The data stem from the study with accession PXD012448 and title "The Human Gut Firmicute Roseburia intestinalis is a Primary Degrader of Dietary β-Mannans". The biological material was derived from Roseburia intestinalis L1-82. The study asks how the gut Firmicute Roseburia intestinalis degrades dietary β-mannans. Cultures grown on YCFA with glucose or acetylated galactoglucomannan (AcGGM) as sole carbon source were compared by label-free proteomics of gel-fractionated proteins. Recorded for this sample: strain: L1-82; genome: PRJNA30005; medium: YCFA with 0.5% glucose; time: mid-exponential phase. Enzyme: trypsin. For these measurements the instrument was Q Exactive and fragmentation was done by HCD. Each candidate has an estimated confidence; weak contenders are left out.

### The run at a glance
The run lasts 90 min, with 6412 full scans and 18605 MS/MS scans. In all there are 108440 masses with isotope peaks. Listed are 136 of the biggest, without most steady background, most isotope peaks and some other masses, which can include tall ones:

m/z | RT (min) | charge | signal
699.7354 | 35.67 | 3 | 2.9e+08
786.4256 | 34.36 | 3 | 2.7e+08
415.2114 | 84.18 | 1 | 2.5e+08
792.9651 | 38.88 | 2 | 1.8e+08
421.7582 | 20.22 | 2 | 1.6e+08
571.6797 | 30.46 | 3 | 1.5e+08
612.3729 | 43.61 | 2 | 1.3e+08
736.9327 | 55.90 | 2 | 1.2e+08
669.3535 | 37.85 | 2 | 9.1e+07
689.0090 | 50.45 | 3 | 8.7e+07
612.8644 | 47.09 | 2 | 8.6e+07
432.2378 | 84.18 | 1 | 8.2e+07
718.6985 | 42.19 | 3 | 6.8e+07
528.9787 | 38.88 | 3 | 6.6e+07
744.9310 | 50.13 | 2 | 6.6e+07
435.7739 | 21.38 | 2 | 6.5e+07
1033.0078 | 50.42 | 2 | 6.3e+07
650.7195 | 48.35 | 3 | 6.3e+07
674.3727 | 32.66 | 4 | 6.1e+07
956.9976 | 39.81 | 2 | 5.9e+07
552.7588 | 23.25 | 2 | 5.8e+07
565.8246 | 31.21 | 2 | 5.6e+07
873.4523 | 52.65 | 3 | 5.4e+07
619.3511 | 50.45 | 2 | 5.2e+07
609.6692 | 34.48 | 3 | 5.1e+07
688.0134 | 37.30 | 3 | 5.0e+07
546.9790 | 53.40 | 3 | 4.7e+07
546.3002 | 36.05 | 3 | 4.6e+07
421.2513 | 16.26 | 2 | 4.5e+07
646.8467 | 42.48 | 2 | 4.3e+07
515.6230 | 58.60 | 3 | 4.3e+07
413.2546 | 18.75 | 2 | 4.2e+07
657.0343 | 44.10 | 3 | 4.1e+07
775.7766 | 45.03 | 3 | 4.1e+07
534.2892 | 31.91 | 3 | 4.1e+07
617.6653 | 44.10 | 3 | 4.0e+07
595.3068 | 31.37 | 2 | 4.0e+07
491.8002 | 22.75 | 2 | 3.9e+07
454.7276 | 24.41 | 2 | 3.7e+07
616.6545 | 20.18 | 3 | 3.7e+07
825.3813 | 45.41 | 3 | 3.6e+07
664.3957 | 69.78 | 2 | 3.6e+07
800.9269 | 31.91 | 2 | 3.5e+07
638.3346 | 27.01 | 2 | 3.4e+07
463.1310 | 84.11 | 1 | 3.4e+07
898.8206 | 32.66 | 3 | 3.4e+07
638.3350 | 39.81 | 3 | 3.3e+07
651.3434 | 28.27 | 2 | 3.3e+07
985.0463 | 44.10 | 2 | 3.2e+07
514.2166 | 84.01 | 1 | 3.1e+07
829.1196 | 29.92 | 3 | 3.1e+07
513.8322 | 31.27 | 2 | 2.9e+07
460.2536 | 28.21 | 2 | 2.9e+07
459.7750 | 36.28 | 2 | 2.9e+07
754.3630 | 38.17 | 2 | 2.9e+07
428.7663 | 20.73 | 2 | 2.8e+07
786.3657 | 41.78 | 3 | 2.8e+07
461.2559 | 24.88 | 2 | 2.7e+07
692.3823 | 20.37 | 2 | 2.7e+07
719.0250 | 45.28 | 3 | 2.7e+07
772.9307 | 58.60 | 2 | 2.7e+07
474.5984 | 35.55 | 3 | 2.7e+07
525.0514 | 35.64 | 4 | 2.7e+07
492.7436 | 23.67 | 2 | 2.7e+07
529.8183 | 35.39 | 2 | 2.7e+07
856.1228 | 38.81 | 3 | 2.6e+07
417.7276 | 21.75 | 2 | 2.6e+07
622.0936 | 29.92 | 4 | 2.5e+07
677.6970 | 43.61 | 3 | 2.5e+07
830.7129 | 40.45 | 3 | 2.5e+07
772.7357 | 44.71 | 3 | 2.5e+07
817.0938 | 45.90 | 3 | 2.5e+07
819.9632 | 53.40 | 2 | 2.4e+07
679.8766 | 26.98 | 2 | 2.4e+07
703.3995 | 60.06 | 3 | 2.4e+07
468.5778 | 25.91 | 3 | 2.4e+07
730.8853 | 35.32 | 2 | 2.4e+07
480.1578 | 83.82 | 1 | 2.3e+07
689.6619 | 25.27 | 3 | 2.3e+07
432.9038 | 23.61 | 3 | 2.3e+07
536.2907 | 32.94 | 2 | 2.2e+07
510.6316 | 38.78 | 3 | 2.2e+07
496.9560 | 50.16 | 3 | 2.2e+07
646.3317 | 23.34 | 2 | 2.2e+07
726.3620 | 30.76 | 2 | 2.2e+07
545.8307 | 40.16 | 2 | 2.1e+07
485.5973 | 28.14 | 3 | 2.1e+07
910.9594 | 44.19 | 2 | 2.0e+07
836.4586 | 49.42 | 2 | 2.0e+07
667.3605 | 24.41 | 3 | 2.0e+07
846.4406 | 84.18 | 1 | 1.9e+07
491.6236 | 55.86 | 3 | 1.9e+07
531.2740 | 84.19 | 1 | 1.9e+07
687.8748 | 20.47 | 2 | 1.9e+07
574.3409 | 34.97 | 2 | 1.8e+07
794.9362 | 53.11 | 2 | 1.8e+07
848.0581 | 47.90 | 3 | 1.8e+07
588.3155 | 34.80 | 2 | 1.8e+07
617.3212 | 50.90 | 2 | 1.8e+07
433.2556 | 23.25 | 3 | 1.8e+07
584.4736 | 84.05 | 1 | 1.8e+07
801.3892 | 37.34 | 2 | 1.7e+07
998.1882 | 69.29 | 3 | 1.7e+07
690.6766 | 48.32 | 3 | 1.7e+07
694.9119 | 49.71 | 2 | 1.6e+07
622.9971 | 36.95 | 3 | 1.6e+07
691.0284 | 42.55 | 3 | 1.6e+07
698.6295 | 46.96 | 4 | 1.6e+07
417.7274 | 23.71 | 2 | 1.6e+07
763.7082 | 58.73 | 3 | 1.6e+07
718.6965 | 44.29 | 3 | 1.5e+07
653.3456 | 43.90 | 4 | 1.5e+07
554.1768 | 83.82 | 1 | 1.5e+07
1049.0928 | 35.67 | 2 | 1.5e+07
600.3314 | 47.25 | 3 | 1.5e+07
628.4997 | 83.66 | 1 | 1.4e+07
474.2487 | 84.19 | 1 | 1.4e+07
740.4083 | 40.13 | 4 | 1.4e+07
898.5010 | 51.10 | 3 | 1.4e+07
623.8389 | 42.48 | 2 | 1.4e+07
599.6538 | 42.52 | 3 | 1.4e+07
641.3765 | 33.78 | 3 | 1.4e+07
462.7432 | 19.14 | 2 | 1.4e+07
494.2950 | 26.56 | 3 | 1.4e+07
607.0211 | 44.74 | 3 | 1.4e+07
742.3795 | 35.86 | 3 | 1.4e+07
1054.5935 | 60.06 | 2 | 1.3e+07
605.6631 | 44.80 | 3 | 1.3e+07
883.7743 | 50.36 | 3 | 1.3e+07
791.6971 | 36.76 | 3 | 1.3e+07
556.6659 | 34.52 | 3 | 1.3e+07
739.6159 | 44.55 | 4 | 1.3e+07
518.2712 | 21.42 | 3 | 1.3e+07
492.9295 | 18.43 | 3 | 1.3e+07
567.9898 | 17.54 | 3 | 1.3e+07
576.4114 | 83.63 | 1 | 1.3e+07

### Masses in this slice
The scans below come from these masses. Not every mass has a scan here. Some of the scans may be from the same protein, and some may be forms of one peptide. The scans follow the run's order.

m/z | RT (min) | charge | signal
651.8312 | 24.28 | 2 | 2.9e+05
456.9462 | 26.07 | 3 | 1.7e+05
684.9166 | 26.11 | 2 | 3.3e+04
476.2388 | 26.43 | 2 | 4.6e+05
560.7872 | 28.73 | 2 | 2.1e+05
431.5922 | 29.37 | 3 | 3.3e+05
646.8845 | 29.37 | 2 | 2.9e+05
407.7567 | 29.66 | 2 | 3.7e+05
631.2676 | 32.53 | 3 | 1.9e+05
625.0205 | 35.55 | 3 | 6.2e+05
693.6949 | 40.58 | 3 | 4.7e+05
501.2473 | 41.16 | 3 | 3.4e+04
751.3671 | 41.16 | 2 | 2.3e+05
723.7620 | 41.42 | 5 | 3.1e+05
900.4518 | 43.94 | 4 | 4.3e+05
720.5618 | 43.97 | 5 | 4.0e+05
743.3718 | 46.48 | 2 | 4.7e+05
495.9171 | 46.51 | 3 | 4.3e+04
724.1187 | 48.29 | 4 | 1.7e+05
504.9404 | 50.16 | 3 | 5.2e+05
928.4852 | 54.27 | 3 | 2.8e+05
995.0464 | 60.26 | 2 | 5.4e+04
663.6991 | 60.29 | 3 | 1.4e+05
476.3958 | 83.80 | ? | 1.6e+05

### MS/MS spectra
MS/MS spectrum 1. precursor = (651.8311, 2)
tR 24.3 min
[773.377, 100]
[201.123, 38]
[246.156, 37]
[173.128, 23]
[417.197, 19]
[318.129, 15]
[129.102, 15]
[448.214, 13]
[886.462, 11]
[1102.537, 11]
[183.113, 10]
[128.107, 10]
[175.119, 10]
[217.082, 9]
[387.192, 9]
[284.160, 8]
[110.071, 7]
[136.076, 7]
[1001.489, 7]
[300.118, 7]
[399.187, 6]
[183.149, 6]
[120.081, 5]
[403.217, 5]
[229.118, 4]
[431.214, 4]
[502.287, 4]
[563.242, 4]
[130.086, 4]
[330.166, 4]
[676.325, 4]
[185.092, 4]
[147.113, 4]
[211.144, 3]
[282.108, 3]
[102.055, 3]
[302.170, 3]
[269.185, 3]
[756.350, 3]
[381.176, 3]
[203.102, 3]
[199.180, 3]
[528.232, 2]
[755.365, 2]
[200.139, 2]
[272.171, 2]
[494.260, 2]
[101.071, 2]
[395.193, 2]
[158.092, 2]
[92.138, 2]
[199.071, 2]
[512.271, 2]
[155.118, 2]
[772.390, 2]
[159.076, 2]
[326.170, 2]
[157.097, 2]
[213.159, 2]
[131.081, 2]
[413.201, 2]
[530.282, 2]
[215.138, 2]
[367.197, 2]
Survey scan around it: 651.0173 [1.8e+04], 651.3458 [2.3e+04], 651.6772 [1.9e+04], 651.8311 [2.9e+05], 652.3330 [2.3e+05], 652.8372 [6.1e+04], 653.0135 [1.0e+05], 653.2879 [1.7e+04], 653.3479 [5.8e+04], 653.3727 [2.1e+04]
Labelled peaks: no ion series assigned
Call: unidentified

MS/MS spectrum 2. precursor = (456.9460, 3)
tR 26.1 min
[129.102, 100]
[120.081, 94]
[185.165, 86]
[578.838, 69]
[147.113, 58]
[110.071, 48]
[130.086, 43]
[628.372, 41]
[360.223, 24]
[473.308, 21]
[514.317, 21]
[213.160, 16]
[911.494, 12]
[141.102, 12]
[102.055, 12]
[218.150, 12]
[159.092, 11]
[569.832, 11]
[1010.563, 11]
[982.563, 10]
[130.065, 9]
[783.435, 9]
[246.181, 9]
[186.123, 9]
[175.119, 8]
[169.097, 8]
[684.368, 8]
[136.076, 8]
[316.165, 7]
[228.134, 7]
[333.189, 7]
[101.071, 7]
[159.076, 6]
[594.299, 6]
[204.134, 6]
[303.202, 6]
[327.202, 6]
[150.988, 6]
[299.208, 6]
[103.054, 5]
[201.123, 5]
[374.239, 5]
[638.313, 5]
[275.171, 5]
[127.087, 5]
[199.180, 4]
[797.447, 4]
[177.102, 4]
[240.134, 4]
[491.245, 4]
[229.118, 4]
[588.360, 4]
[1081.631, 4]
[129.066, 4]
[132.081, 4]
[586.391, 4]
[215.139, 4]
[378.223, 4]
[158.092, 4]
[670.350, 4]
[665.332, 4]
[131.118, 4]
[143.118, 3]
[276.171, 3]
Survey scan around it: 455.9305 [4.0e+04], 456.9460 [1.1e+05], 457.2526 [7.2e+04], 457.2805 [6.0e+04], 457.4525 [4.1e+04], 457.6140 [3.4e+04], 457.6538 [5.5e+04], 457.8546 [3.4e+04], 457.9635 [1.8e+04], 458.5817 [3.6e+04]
Labelled peaks:
147.113 y1
246.181 y2
303.202 y3
360.223 y4
473.308 y5
586.391 y6
514.317 y10++
578.838 y11++
628.372 y12++
213.160 b2
670.350 b6
783.435 b7
129.102 y1-H2O
130.086 y1-NH3
569.832 y11-H2O++
185.165 a2
201.123 int. VE-CO
228.134 int. IGG
229.118 int. VE
327.202 int. IGGV
102.055 Imm-E
Call: LVEGRDLIIGGVK
Posterior probability: 99%

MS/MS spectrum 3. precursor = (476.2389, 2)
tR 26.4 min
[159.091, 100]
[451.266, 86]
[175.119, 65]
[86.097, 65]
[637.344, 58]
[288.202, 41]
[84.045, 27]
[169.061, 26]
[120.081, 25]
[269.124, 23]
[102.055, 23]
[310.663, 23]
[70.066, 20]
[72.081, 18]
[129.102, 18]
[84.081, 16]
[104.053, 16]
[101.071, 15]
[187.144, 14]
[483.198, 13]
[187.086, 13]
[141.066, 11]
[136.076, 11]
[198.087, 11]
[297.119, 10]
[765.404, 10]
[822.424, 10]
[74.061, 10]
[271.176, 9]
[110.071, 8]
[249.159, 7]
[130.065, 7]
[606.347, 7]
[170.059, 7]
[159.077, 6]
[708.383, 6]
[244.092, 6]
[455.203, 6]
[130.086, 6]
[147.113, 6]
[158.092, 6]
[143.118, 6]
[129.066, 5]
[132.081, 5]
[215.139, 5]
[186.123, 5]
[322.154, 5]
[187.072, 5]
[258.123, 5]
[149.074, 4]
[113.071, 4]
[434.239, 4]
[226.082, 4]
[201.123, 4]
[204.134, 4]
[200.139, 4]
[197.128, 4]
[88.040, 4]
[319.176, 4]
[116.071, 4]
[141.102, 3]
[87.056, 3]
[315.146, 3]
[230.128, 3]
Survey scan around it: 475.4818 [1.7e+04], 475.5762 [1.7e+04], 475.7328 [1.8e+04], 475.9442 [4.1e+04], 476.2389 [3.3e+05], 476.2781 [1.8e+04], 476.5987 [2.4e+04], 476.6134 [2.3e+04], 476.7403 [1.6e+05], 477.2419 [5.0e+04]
Labelled peaks:
175.119 y1
288.202 y2
451.266 y3
637.344 y4
319.176 y4++
708.383 y5
765.404 y6
822.424 y7
187.072 b2
244.092 b3
158.092 y1-NH3
271.176 y2-NH3
434.239 y3-NH3
310.663 y4-NH3++
169.061 b2-H2O
226.082 b3-H2O
297.119 b4-H2O
483.198 b5-H2O
102.055 a1
159.077 a2
101.071 int. GA-CO
129.066 int. GA
230.128 int. AW-CO
258.123 int. AW
315.146 int. GAW
84.045 Imm-E-H2O
86.097 Imm-L/I
136.076 Imm-Y
159.091 Imm-W
Call: EGGAWYLR
Posterior probability: 99%

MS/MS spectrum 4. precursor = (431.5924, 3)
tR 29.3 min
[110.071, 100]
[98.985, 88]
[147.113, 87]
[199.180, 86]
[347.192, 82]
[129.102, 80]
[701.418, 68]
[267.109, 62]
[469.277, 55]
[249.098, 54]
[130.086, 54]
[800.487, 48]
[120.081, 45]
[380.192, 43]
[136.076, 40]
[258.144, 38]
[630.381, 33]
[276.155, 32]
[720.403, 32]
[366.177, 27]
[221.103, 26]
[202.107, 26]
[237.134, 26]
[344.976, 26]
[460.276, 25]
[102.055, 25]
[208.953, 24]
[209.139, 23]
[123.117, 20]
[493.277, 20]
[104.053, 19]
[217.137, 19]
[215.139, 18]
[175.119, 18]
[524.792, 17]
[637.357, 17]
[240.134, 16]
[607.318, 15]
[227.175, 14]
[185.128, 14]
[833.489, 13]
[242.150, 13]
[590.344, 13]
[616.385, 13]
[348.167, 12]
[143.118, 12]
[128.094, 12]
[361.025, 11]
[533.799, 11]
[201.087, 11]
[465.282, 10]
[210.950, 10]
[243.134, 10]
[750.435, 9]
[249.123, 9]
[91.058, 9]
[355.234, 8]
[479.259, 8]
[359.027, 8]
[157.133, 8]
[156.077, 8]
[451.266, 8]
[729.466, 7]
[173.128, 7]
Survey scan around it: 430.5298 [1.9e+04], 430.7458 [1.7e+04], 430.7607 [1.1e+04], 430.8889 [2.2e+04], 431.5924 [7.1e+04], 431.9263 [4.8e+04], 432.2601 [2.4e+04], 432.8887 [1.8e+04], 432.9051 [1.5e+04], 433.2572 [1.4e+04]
Labelled peaks:
147.113 y1
276.155 y2
347.192 y3
460.276 y4
630.381 y6
701.418 y7
800.487 y8
469.277 y9++
533.799 y10++
590.344 y11++
227.175 b2
493.277 b4
720.403 b7
833.489 b8
129.102 y1-H2O
130.086 y1-NH3
258.144 y2-H2O
524.792 y10-H2O++
199.180 a2
465.282 a4
157.133 int. IA-CO
185.128 int. IA
201.087 int. AE
209.139 int. HV-CO
215.139 int. LE-CO
237.134 int. HV
242.150 int. AGL
243.134 int. LE
249.098 int. EH-H2O
267.109 int. EH
348.167 int. EHV-H2O
355.234 int. AGLI
366.177 int. EHV
380.192 int. LEH
479.259 int. LEHV
102.055 Imm-E
110.071 Imm-H
Call: LLEHVAGLIAEK
Posterior probability: 99%

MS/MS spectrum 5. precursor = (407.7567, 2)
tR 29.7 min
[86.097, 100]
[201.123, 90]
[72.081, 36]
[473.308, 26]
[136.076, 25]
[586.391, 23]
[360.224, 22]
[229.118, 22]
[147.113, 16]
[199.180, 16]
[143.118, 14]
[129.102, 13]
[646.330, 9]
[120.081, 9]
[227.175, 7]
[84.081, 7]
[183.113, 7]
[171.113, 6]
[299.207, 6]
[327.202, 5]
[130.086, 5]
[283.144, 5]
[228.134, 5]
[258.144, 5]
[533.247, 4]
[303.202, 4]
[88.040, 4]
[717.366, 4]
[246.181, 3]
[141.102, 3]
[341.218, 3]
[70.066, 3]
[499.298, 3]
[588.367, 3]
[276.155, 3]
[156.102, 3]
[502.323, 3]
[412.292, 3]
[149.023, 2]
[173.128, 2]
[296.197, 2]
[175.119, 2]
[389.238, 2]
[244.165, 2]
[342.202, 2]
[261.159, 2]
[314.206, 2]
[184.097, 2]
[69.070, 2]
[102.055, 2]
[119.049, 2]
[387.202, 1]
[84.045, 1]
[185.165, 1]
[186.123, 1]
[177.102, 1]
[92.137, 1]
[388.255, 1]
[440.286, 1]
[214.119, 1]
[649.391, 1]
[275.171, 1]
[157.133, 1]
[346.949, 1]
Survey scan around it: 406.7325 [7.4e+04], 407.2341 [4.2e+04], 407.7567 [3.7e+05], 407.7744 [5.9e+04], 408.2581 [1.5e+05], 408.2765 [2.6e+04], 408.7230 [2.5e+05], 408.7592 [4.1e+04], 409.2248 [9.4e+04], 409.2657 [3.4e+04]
Against scan 2, the neutral mass is about 554.32 Da lighter. Shared peaks include that scan's y1, y2, y3, y4, y5 and y6. Moved by the same mass: scan 2's b7 to 229.118 (b2 here).
Labelled peaks:
147.113 y1
246.181 y2
303.202 y3
360.224 y4
473.308 y5
586.391 y6
229.118 b2
342.202 b3
129.102 y1-H2O
130.086 y1-NH3
88.040 a1
201.123 a2
314.206 a3
143.118 int. IG-CO
171.113 int. IG
199.180 int. LI-CO
214.119 int. GGV
227.175 int. LI
228.134 int. IGG
327.202 int. IGGV
341.218 int. IIGG
72.081 Imm-V
84.081 Imm-K-NH3
86.097 Imm-L/I
Call: DLIIGGVK
Posterior probability: 99%

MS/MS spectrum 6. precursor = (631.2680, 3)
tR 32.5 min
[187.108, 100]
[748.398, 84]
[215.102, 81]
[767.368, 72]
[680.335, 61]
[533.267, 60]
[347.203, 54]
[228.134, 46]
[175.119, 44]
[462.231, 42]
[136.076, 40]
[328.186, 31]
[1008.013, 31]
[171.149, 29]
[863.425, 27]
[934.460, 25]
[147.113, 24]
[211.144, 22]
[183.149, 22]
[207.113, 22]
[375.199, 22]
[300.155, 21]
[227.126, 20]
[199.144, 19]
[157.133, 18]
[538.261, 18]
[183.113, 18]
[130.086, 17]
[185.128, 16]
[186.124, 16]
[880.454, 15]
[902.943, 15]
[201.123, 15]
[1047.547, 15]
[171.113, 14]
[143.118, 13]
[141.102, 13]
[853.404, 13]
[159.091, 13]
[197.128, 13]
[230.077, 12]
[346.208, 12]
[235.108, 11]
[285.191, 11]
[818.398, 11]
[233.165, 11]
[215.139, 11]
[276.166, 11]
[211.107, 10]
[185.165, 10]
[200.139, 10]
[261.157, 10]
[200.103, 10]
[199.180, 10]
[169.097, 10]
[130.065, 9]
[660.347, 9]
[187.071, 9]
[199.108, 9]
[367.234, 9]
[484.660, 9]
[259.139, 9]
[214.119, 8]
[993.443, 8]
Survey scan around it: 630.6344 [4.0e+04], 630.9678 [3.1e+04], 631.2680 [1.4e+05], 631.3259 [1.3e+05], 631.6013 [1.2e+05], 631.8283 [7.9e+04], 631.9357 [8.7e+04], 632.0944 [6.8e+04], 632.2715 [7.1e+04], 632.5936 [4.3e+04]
Labelled peaks: no ion series assigned
Call: no confident match
Seems to contain ions of: DVLADPLYNNK, 2+, precursor 631.33. Ions: y1 147.113, b2 215.102, y2 261.157, b3 328.186, y3 375.199, y4 538.261, y6 748.398, y7 863.425, y8 934.460, y9 1047.547

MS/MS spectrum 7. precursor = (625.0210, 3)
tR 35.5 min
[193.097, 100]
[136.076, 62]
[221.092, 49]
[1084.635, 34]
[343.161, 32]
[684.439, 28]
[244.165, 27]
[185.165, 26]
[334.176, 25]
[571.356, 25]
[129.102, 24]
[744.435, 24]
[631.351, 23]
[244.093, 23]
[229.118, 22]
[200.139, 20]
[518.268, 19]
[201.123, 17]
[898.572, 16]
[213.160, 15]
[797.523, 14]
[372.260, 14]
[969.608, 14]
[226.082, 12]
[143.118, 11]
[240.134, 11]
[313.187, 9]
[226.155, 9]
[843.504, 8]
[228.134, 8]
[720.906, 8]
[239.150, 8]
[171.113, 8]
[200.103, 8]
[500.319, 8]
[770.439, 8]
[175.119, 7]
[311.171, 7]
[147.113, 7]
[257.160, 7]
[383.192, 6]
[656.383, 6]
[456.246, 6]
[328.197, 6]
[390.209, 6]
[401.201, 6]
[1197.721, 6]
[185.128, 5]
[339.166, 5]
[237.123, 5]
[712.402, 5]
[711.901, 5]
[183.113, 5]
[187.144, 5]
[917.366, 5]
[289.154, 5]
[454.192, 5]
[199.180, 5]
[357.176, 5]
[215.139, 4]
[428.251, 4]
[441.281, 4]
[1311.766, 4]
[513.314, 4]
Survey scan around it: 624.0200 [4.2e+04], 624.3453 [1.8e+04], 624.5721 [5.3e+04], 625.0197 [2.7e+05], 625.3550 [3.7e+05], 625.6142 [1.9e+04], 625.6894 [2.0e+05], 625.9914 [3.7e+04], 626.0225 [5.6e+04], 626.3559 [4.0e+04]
Labelled peaks:
147.113 y1
244.165 y2
372.260 y3
500.319 y4
571.356 y5
684.439 y6
797.523 y7
898.572 y8
969.608 y9
1084.635 y10
1197.721 y11
1311.766 y12
656.383 y12++
720.906 y13++
770.439 y14++
221.092 b2
334.176 b3
129.102 y1-H2O
226.155 y2-H2O
711.901 y13-H2O++
193.097 a2
185.128 int. IA
185.165 int. IV-CO
187.144 int. TI-CO
200.103 int. AQ
200.139 int. NI-CO
201.123 int. VE-CO
213.160 int. IV
215.139 int. TI
226.082 int. EN-H2O
228.134 int. NI
229.118 int. VE
244.093 int. EN
257.160 int. QK
313.187 int. IAQ
328.197 int. AQK
339.166 int. ENI-H2O
343.161 int. VEN
357.176 int. ENI
401.201 int. IDAT
441.281 int. IAQK
456.246 int. IVEN
136.076 Imm-Y
712.402 y13-H2O++ M+1
Call: GYIVENIDATIIAQKPK
Posterior probability: 99%

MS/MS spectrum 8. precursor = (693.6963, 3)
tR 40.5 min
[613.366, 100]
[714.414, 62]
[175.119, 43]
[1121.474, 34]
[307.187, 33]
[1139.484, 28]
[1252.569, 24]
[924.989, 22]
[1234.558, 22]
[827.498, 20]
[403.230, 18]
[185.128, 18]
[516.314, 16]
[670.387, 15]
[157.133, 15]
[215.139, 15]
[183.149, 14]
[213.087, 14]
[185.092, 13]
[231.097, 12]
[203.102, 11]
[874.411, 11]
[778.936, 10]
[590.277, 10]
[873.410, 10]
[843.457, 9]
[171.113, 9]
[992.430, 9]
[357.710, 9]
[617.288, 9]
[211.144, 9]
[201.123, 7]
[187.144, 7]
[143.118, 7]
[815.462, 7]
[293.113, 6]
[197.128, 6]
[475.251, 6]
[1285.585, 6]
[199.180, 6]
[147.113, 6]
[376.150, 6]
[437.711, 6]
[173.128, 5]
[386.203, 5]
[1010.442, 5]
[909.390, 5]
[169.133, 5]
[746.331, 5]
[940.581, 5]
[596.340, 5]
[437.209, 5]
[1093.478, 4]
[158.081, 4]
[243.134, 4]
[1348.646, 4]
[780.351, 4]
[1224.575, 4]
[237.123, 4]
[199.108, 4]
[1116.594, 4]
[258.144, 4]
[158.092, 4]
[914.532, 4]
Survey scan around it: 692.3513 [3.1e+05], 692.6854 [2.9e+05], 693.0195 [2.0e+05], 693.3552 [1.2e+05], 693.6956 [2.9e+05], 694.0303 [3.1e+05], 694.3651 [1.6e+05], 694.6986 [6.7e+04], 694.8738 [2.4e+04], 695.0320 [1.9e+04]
Labelled peaks:
175.119 y1
403.230 y3
516.314 y4
613.366 y5
307.187 y5++
714.414 y6
357.710 y6++
827.498 y7
940.581 y8
778.936 y13++
843.457 y14++
924.989 y15++
231.097 b2
780.351 b6
1010.442 b8
1139.484 b9
1252.569 b10
158.092 y1-NH3
386.203 y3-NH3
596.340 y5-NH3
213.087 b2-H2O
376.150 b3-H2O
992.430 b8-H2O
1121.474 b9-H2O
1234.558 b10-H2O
203.102 a2
1224.575 a10
171.113 int. TP-CO
183.149 int. PI-CO
187.144 int. IT-CO
197.128 int. IT-H2O
199.108 int. TP
211.144 int. PI
215.139 int. IT
243.134 int. EL
293.113 int. YE
Call: ETYETRTEELITPILDR
Posterior probability: 99%

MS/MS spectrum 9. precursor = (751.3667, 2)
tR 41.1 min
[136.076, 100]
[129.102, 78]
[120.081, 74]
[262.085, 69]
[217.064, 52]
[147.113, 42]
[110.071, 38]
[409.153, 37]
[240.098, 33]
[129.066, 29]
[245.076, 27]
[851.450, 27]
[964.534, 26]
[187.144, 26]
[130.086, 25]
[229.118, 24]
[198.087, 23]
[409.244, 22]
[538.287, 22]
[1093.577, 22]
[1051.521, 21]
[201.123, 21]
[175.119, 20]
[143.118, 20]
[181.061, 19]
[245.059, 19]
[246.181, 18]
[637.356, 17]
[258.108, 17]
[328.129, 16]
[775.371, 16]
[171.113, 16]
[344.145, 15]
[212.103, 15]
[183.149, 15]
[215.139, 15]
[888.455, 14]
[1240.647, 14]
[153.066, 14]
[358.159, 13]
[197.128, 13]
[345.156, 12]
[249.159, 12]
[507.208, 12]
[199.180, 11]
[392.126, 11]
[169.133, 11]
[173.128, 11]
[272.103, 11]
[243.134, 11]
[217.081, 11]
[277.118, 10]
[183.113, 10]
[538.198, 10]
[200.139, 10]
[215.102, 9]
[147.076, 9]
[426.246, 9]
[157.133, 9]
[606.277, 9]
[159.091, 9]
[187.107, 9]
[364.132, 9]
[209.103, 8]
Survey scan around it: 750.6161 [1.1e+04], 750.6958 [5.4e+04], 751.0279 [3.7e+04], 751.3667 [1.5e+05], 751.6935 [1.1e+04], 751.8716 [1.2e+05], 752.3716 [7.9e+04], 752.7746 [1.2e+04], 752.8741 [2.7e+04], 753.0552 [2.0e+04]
Labelled peaks:
147.113 y1
246.181 y2
409.244 y3
538.287 y4
637.356 y5
851.450 y7
964.534 y8
1093.577 y9
1240.647 y10
262.085 b2
409.153 b3
538.198 b4
129.102 y1-H2O
130.086 y1-NH3
198.087 b2-CH4SO
245.059 b2-NH3
345.156 b3-CH4SO
392.126 b3-NH3
187.107 int. VD-CO
201.123 int. VE-CO
215.102 int. VD
215.139 int. EL-CO
229.118 int. VE
243.134 int. EL
277.118 int. FE
344.145 int. DVE
507.208 int. DVEY
120.081 Imm-F
136.076 Imm-Y
Call: M[+15.9949]NFELVDVEYVK
Posterior probability: 99%

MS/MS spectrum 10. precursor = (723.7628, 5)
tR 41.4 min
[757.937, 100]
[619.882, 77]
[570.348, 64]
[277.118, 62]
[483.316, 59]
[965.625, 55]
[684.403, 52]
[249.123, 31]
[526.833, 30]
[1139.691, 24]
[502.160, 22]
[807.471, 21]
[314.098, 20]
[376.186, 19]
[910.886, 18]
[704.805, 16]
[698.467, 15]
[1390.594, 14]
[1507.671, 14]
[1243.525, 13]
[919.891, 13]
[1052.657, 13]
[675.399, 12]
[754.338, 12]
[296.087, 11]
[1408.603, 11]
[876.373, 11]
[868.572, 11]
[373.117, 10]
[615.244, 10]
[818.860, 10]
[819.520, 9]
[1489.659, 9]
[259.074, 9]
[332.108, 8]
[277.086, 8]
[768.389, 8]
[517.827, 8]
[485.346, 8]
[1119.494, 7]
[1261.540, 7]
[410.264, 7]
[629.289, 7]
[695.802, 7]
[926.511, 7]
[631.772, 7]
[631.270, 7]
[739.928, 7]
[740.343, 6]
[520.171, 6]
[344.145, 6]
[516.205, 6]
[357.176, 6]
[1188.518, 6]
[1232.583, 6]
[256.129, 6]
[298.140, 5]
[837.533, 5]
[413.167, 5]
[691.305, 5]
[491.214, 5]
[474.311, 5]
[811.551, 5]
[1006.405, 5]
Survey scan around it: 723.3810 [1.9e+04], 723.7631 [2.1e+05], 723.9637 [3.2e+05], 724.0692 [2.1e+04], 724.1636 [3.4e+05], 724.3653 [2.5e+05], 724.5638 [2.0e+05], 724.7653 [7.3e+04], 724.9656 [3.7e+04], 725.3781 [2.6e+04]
Labelled peaks:
485.346 y4
698.467 y6
811.551 y7
868.572 y8
965.625 y9
483.316 y9++
1052.657 y10
526.833 y10++
1139.691 y11
570.348 y11++
619.882 y12++
684.403 y13++
757.937 y14++
807.471 y15++
277.086 b2
520.171 b4
1261.540 b10
631.270 b10++
1408.603 b11
704.805 b11++
1507.671 b12
754.338 b12++
818.860 b13++
876.373 b14++
919.891 b15++
517.827 y10-H2O++
675.399 y13-H2O++
259.074 b2-H2O
373.117 b3-H2O
502.160 b4-H2O
615.244 b5-H2O
1243.525 b10-H2O
1390.594 b11-H2O
695.802 b11-H2O++
1489.659 b12-H2O
910.886 b15-H2O++
249.123 int. FE-CO
277.118 int. FE
314.098 int. EDS-H2O
332.108 int. EDS
344.145 int. VED
357.176 int. NEI
376.186 int. FVE
491.214 int. EDFV
516.205 int. DRED
631.772 b10++ M+1
Call: EM[+15.9949]NEILDREDFVEDSYVFEVSSPGLGRPLKK
Posterior probability: 99%

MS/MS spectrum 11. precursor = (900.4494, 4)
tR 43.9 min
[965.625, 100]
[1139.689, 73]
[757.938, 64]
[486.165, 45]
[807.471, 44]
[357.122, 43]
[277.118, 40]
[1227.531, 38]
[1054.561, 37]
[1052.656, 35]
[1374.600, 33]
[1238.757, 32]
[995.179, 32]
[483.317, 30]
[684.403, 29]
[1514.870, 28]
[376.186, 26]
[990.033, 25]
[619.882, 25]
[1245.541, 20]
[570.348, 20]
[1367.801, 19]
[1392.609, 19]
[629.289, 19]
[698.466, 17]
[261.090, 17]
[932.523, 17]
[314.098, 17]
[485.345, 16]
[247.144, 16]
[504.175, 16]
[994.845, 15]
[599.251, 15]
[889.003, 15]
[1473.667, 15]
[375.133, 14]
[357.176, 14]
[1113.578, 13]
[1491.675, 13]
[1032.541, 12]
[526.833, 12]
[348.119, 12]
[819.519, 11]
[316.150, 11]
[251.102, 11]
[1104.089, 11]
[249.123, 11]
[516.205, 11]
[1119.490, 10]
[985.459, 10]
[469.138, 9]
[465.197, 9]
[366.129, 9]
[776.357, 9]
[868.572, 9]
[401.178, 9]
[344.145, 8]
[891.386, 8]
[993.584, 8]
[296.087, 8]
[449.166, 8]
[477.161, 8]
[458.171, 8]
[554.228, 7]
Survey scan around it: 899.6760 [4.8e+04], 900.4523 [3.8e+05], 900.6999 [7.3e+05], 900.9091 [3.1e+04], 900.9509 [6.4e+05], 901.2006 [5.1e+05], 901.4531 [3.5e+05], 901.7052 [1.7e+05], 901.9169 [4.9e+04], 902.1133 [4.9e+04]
Against scan 10, the neutral mass is about 16.01 Da lighter. Shared peaks include scan 10's y10, y10++, y11, y11++, y12++, y13++, y14++ and y15++. Shifted by that mass: that scan's b10 to 1245.541, b11 to 1392.609, b12 to 1491.675.
Labelled peaks:
485.345 y4
698.466 y6
868.572 y8
965.625 y9
483.317 y9++
1052.656 y10
526.833 y10++
1139.689 y11
570.348 y11++
1238.757 y12
619.882 y12++
1367.801 y13
684.403 y13++
1514.870 y14
757.938 y14++
807.471 y15++
889.003 y16++
932.523 y17++
990.033 y18++
1054.561 y19++
1104.089 y20++
994.845 y26+++
1032.541 y27+++
1113.578 y29+++
261.090 b2
375.133 b3
504.175 b4
1245.541 b10
1392.609 b11
1491.675 b12
357.122 b3-H2O
486.165 b4-H2O
599.251 b5-H2O
1227.531 b10-H2O
1374.600 b11-H2O
1473.667 b12-H2O
247.144 int. FV
249.123 int. FE-CO
251.102 int. SY
277.118 int. FE
316.150 int. EVS
344.145 int. VED
348.119 int. DSY-H2O
357.176 int. NEI
366.129 int. DSY
376.186 int. FVE
401.178 int. DRE
465.197 int. DSYV
516.205 int. DRED
995.179 y26+++ M+1
Call: EMNEILDREDFVEDSYVFEVSSPGLGRPLKK
Posterior probability: 99%

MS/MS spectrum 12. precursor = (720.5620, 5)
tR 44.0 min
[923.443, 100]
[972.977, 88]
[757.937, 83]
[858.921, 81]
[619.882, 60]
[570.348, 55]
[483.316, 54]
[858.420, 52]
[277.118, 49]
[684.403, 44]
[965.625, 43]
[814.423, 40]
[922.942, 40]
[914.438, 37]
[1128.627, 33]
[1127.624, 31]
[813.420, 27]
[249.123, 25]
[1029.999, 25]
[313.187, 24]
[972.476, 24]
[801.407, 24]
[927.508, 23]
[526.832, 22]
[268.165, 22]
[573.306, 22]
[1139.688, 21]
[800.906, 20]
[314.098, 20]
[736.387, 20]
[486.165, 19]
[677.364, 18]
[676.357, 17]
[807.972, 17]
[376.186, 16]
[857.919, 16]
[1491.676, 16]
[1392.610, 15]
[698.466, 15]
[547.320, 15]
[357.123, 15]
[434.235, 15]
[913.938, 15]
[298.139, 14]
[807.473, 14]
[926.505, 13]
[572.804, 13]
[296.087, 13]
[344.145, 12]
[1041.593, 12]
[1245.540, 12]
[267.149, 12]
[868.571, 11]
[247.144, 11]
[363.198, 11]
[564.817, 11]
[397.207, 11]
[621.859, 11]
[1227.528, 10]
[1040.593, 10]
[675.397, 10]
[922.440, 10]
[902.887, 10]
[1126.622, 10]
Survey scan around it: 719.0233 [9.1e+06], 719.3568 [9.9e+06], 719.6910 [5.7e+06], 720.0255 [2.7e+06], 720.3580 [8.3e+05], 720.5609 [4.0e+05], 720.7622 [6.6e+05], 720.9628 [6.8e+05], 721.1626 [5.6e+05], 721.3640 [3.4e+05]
The same neutral mass as scan 11, in a different charge state and at about the same time. The peaks in common include scan 11's y9++, y10++, y11, y11++, y12++, y13++, y14++ and y15++.
Labelled peaks:
698.466 y6
868.571 y8
965.625 y9
483.316 y9++
526.832 y10++
1139.688 y11
570.348 y11++
619.882 y12++
684.403 y13++
757.937 y14++
807.473 y15++
736.387 y20+++
1245.540 b10
1392.610 b11
1491.676 b12
675.397 y13-H2O++
357.123 b3-H2O
486.165 b4-H2O
1227.528 b10-H2O
902.887 b15-H2O++
268.165 int. PGL
344.145 int. VED
376.186 int. FVE
807.972 y15++ M+1
Call: EMNEILDREDFVEDSYVFEVSSPGLGRPLKK
Posterior probability: 90%

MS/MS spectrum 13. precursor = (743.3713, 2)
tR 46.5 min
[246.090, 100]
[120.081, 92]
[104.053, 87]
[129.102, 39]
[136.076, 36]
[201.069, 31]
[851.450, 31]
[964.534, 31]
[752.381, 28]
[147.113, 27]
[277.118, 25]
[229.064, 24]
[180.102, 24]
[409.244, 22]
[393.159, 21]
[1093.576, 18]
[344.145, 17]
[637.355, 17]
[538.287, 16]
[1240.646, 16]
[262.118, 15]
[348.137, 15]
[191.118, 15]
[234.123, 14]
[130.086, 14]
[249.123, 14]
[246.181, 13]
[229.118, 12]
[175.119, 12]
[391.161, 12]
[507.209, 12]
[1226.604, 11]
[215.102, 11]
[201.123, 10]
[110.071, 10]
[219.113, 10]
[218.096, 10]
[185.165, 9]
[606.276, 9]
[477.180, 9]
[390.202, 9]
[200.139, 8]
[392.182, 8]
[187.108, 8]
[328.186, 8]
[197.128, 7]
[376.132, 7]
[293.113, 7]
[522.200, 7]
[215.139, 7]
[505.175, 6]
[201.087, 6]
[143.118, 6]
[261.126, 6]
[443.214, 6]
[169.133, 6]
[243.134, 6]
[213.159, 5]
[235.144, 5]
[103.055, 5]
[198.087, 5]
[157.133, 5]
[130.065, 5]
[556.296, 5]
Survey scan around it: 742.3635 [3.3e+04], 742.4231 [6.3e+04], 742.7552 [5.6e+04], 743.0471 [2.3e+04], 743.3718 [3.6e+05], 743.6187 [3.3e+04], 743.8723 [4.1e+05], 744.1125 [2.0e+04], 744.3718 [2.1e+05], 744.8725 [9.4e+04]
Against scan 9, this peptide measures about 15.99 Da lighter. The peaks in common include that scan's y2, y3, y4, y5, y7, y8, y9 and y10. Moved by the same mass: scan 9's b2 to 246.090, b3 to 393.159, b4 to 522.200.
Labelled peaks:
147.113 y1
246.181 y2
409.244 y3
538.287 y4
637.355 y5
752.381 y6
851.450 y7
964.534 y8
1093.576 y9
1240.646 y10
246.090 b2
393.159 b3
522.200 b4
129.102 y1-H2O
130.086 y1-NH3
229.064 b2-NH3
376.132 b3-NH3
505.175 b4-NH3
218.096 a2
185.165 int. LV-CO
187.108 int. VD-CO
201.123 int. VE-CO
213.159 int. LV
215.102 int. VD
215.139 int. EL-CO
229.118 int. VE
234.123 int. NF-CO
243.134 int. EL
249.123 int. FE-CO
262.118 int. NF
277.118 int. FE
293.113 int. EY
328.186 int. LVD
344.145 int. DVE
390.202 int. FEL
391.161 int. NFE
392.182 int. VEY
443.214 int. VDVE
507.209 int. DVEY
104.053 Imm-M
120.081 Imm-F
136.076 Imm-Y
Call: MNFELVDVEYVK
Posterior probability: 99%

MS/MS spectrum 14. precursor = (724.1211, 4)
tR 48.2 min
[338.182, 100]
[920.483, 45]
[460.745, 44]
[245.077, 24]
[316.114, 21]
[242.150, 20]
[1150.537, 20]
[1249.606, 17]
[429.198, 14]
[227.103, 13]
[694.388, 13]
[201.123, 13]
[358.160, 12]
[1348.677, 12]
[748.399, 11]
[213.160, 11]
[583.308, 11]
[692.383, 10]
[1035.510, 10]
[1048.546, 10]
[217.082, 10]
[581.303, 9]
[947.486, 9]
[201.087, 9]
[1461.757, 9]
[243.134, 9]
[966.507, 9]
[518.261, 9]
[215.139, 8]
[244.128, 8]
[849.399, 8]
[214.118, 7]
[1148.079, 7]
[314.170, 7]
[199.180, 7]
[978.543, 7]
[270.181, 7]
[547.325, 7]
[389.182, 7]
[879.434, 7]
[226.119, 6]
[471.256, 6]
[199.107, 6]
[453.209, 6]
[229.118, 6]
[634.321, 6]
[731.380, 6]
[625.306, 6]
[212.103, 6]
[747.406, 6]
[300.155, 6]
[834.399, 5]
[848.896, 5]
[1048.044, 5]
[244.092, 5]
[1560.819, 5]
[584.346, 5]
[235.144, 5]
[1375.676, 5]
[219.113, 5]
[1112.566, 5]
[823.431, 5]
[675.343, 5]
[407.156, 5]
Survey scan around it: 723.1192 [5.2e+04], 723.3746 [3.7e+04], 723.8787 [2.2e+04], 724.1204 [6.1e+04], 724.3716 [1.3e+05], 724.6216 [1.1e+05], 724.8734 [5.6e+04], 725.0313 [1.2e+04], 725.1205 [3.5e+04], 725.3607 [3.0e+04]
Labelled peaks: no ion series assigned
Call: none found

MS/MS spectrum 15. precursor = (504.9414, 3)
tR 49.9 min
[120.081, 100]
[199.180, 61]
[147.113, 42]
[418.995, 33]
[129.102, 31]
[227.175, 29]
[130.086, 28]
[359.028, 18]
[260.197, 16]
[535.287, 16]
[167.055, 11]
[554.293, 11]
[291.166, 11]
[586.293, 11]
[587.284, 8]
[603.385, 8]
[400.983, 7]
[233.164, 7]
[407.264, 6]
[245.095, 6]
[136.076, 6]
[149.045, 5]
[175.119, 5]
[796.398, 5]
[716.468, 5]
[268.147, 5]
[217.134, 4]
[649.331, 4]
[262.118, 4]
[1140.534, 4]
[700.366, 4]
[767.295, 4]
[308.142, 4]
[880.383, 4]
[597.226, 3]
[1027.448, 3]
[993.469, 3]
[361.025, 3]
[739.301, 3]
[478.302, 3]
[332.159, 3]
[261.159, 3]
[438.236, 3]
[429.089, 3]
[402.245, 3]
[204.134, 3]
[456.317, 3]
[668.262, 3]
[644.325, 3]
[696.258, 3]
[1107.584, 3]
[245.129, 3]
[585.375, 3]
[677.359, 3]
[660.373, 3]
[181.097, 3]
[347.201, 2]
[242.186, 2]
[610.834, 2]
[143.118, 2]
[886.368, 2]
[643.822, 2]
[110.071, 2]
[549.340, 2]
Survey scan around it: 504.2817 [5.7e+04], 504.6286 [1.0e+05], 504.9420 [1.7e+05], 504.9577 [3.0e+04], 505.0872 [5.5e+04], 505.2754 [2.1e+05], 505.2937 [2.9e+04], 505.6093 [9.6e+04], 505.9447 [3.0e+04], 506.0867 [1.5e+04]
Labelled peaks: no ion series assigned
Call: unidentified
Seems to contain ions of: KTLLFIFNPFSGK, 3+, precursor 504.63. Ions: y1 147.113, y2 204.134, y3 291.166, y4 438.236, b4 456.317, y5 535.287, b5 603.385, y6 649.331, b6 716.468, y7 796.398

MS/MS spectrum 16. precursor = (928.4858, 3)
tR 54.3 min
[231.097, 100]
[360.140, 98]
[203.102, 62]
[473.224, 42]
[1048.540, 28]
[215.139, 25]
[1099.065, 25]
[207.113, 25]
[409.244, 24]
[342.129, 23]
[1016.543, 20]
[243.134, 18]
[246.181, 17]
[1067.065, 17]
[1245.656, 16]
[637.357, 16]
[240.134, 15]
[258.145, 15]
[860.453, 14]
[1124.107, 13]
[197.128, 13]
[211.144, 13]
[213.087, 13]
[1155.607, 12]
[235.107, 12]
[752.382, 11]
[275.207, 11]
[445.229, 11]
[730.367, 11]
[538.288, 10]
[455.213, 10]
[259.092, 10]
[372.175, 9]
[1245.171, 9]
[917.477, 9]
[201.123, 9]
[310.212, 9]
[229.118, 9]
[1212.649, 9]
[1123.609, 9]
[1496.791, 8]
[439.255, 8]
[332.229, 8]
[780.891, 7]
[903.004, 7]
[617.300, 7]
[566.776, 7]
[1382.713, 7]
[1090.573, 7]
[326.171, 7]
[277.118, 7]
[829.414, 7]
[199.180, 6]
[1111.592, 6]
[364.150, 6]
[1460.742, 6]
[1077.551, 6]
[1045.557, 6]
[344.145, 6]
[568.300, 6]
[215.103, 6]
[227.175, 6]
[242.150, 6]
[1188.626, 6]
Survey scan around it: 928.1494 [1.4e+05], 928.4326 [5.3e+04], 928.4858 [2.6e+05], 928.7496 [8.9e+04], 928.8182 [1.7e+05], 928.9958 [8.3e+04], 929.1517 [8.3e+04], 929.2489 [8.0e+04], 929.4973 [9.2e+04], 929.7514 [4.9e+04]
Labelled peaks:
246.181 y2
409.244 y3
538.288 y4
637.357 y5
752.382 y6
829.414 y13++
1048.540 y17++
1099.065 y18++
1155.607 y19++
231.097 b2
360.140 b3
473.224 b4
1016.543 y17-CH4SO++
1067.065 y18-CH4SO++
1123.609 y19-CH4SO++
213.087 b2-H2O
342.129 b3-H2O
455.213 b4-H2O
568.300 b5-H2O
203.102 a2
445.229 a4
197.128 int. IT-H2O
199.180 int. LI-CO
201.123 int. LD-CO
211.144 int. PI
215.103 int. VD
215.139 int. IT
227.175 int. LI
229.118 int. LD
243.134 int. EL
259.092 int. EE
277.118 int. FE
344.145 int. DVE
372.175 int. EEL
439.255 int. PILD
1124.107 y19-CH4SO++ M+1
Call: TEELITPILDRM[+15.9949]NFELVDVEYVK picked at isotope +1
Posterior probability: 99%

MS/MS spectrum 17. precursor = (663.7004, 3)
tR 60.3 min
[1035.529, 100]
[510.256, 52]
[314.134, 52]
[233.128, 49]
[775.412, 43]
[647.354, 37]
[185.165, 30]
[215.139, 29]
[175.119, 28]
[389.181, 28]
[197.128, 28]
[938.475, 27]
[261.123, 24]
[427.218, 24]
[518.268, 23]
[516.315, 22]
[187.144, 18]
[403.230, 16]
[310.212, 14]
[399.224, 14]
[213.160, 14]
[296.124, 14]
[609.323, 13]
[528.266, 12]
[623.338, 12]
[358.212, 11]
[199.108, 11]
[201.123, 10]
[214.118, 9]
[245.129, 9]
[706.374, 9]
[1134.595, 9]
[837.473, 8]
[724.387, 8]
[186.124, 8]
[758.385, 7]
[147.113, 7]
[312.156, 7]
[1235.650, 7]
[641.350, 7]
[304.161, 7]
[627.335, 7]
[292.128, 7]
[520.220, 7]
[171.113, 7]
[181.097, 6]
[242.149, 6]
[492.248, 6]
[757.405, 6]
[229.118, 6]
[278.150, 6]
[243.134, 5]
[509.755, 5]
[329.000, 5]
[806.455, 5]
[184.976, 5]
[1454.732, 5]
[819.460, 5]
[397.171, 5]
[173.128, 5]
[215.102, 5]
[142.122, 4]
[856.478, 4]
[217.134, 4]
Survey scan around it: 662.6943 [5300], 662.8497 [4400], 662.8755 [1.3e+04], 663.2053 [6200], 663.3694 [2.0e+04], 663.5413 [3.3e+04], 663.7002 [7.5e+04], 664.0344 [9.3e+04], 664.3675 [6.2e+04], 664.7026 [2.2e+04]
Labelled peaks:
175.119 y1
304.161 y2
403.230 y3
516.315 y4
647.354 y5
775.412 y6
938.475 y7
1035.529 y8
518.268 y8++
1134.595 y9
1235.650 y10
215.139 b2
641.350 b6
757.405 y6-H2O
758.385 y6-NH3
509.755 y8-NH3++
609.323 y10-H2O++
197.128 b2-H2O
310.212 b3-H2O
623.338 b6-H2O
837.473 b8-H2O
187.144 a2
171.113 int. PT-CO
173.128 int. TV-CO
181.097 int. PT-H2O
185.165 int. LV-CO
199.108 int. PT
201.123 int. TV
213.160 int. LV
229.118 int. DL
233.128 int. PY-CO
261.123 int. PY
292.128 int. YQ
296.124 int. PTD-H2O
314.134 int. PTD
389.181 int. PYQ
427.218 int. IPTD
520.220 int. PYQM
528.266 int. PTDLT
627.335 int. PTDLTV
Call: ITIPTDLTVPYQMLVER
Posterior probability: 99%

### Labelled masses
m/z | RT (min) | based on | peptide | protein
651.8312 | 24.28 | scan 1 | unlabelled | -
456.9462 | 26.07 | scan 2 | LVEGRDLIIGGVK | ispF
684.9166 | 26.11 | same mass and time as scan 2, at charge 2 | LVEGRDLIIGGVK | ispF
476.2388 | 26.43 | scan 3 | EGGAWYLR | rimP
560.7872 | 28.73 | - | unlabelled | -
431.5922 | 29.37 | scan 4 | LLEHVAGLIAEK | ispF
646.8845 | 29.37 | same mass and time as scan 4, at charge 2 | LLEHVAGLIAEK | ispF
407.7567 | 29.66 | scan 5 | DLIIGGVK | ispF
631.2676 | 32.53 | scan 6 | unlabelled | -
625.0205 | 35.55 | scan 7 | GYIVENIDATIIAQKPK | ispF
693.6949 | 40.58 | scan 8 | ETYETRTEELITPILDR | rimP
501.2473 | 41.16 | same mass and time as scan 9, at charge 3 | M[+15.9949]NFELVDVEYVK | rimP
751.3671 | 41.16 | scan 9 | M[+15.9949]NFELVDVEYVK | rimP
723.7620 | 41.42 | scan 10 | EM[+15.9949]NEILDREDFVEDSYVFEVSSPGLGRPLKK | rimP
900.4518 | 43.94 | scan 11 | EMNEILDREDFVEDSYVFEVSSPGLGRPLKK | rimP
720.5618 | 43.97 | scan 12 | EMNEILDREDFVEDSYVFEVSSPGLGRPLKK | rimP
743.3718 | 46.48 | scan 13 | MNFELVDVEYVK | rimP
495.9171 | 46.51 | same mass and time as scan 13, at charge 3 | MNFELVDVEYVK | rimP
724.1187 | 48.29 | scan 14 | unlabelled | -
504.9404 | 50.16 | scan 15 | unlabelled | -
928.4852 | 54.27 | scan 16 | TEELITPILDRM[+15.9949]NFELVDVEYVK picked at isotope +1 | rimP
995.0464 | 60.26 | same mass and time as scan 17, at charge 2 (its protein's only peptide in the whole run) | ITIPTDLTVPYQMLVER | ROK family protein (C7G9T9) (rests on one peptide)
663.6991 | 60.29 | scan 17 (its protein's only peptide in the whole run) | ITIPTDLTVPYQMLVER | ROK family protein (C7G9T9) (rests on one peptide)
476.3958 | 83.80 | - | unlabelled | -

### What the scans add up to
- Scans 2, 4, 5 and 7: 4 peptides of 2-C-methyl-D-erythritol 2,4-cyclodiphosphate synthase (ispF, C7G6V0). These scans cover residues 12-24 and 76-104 of its 181 residues.
- Scans 3, 8, 9, 10, 11, 12, 13 and 16: 5 peptides of Ribosome maturation factor RimP (rimP, A0AAQ2Z7G6). These scans cover residues 5-41 and 61-91 of its 155 residues.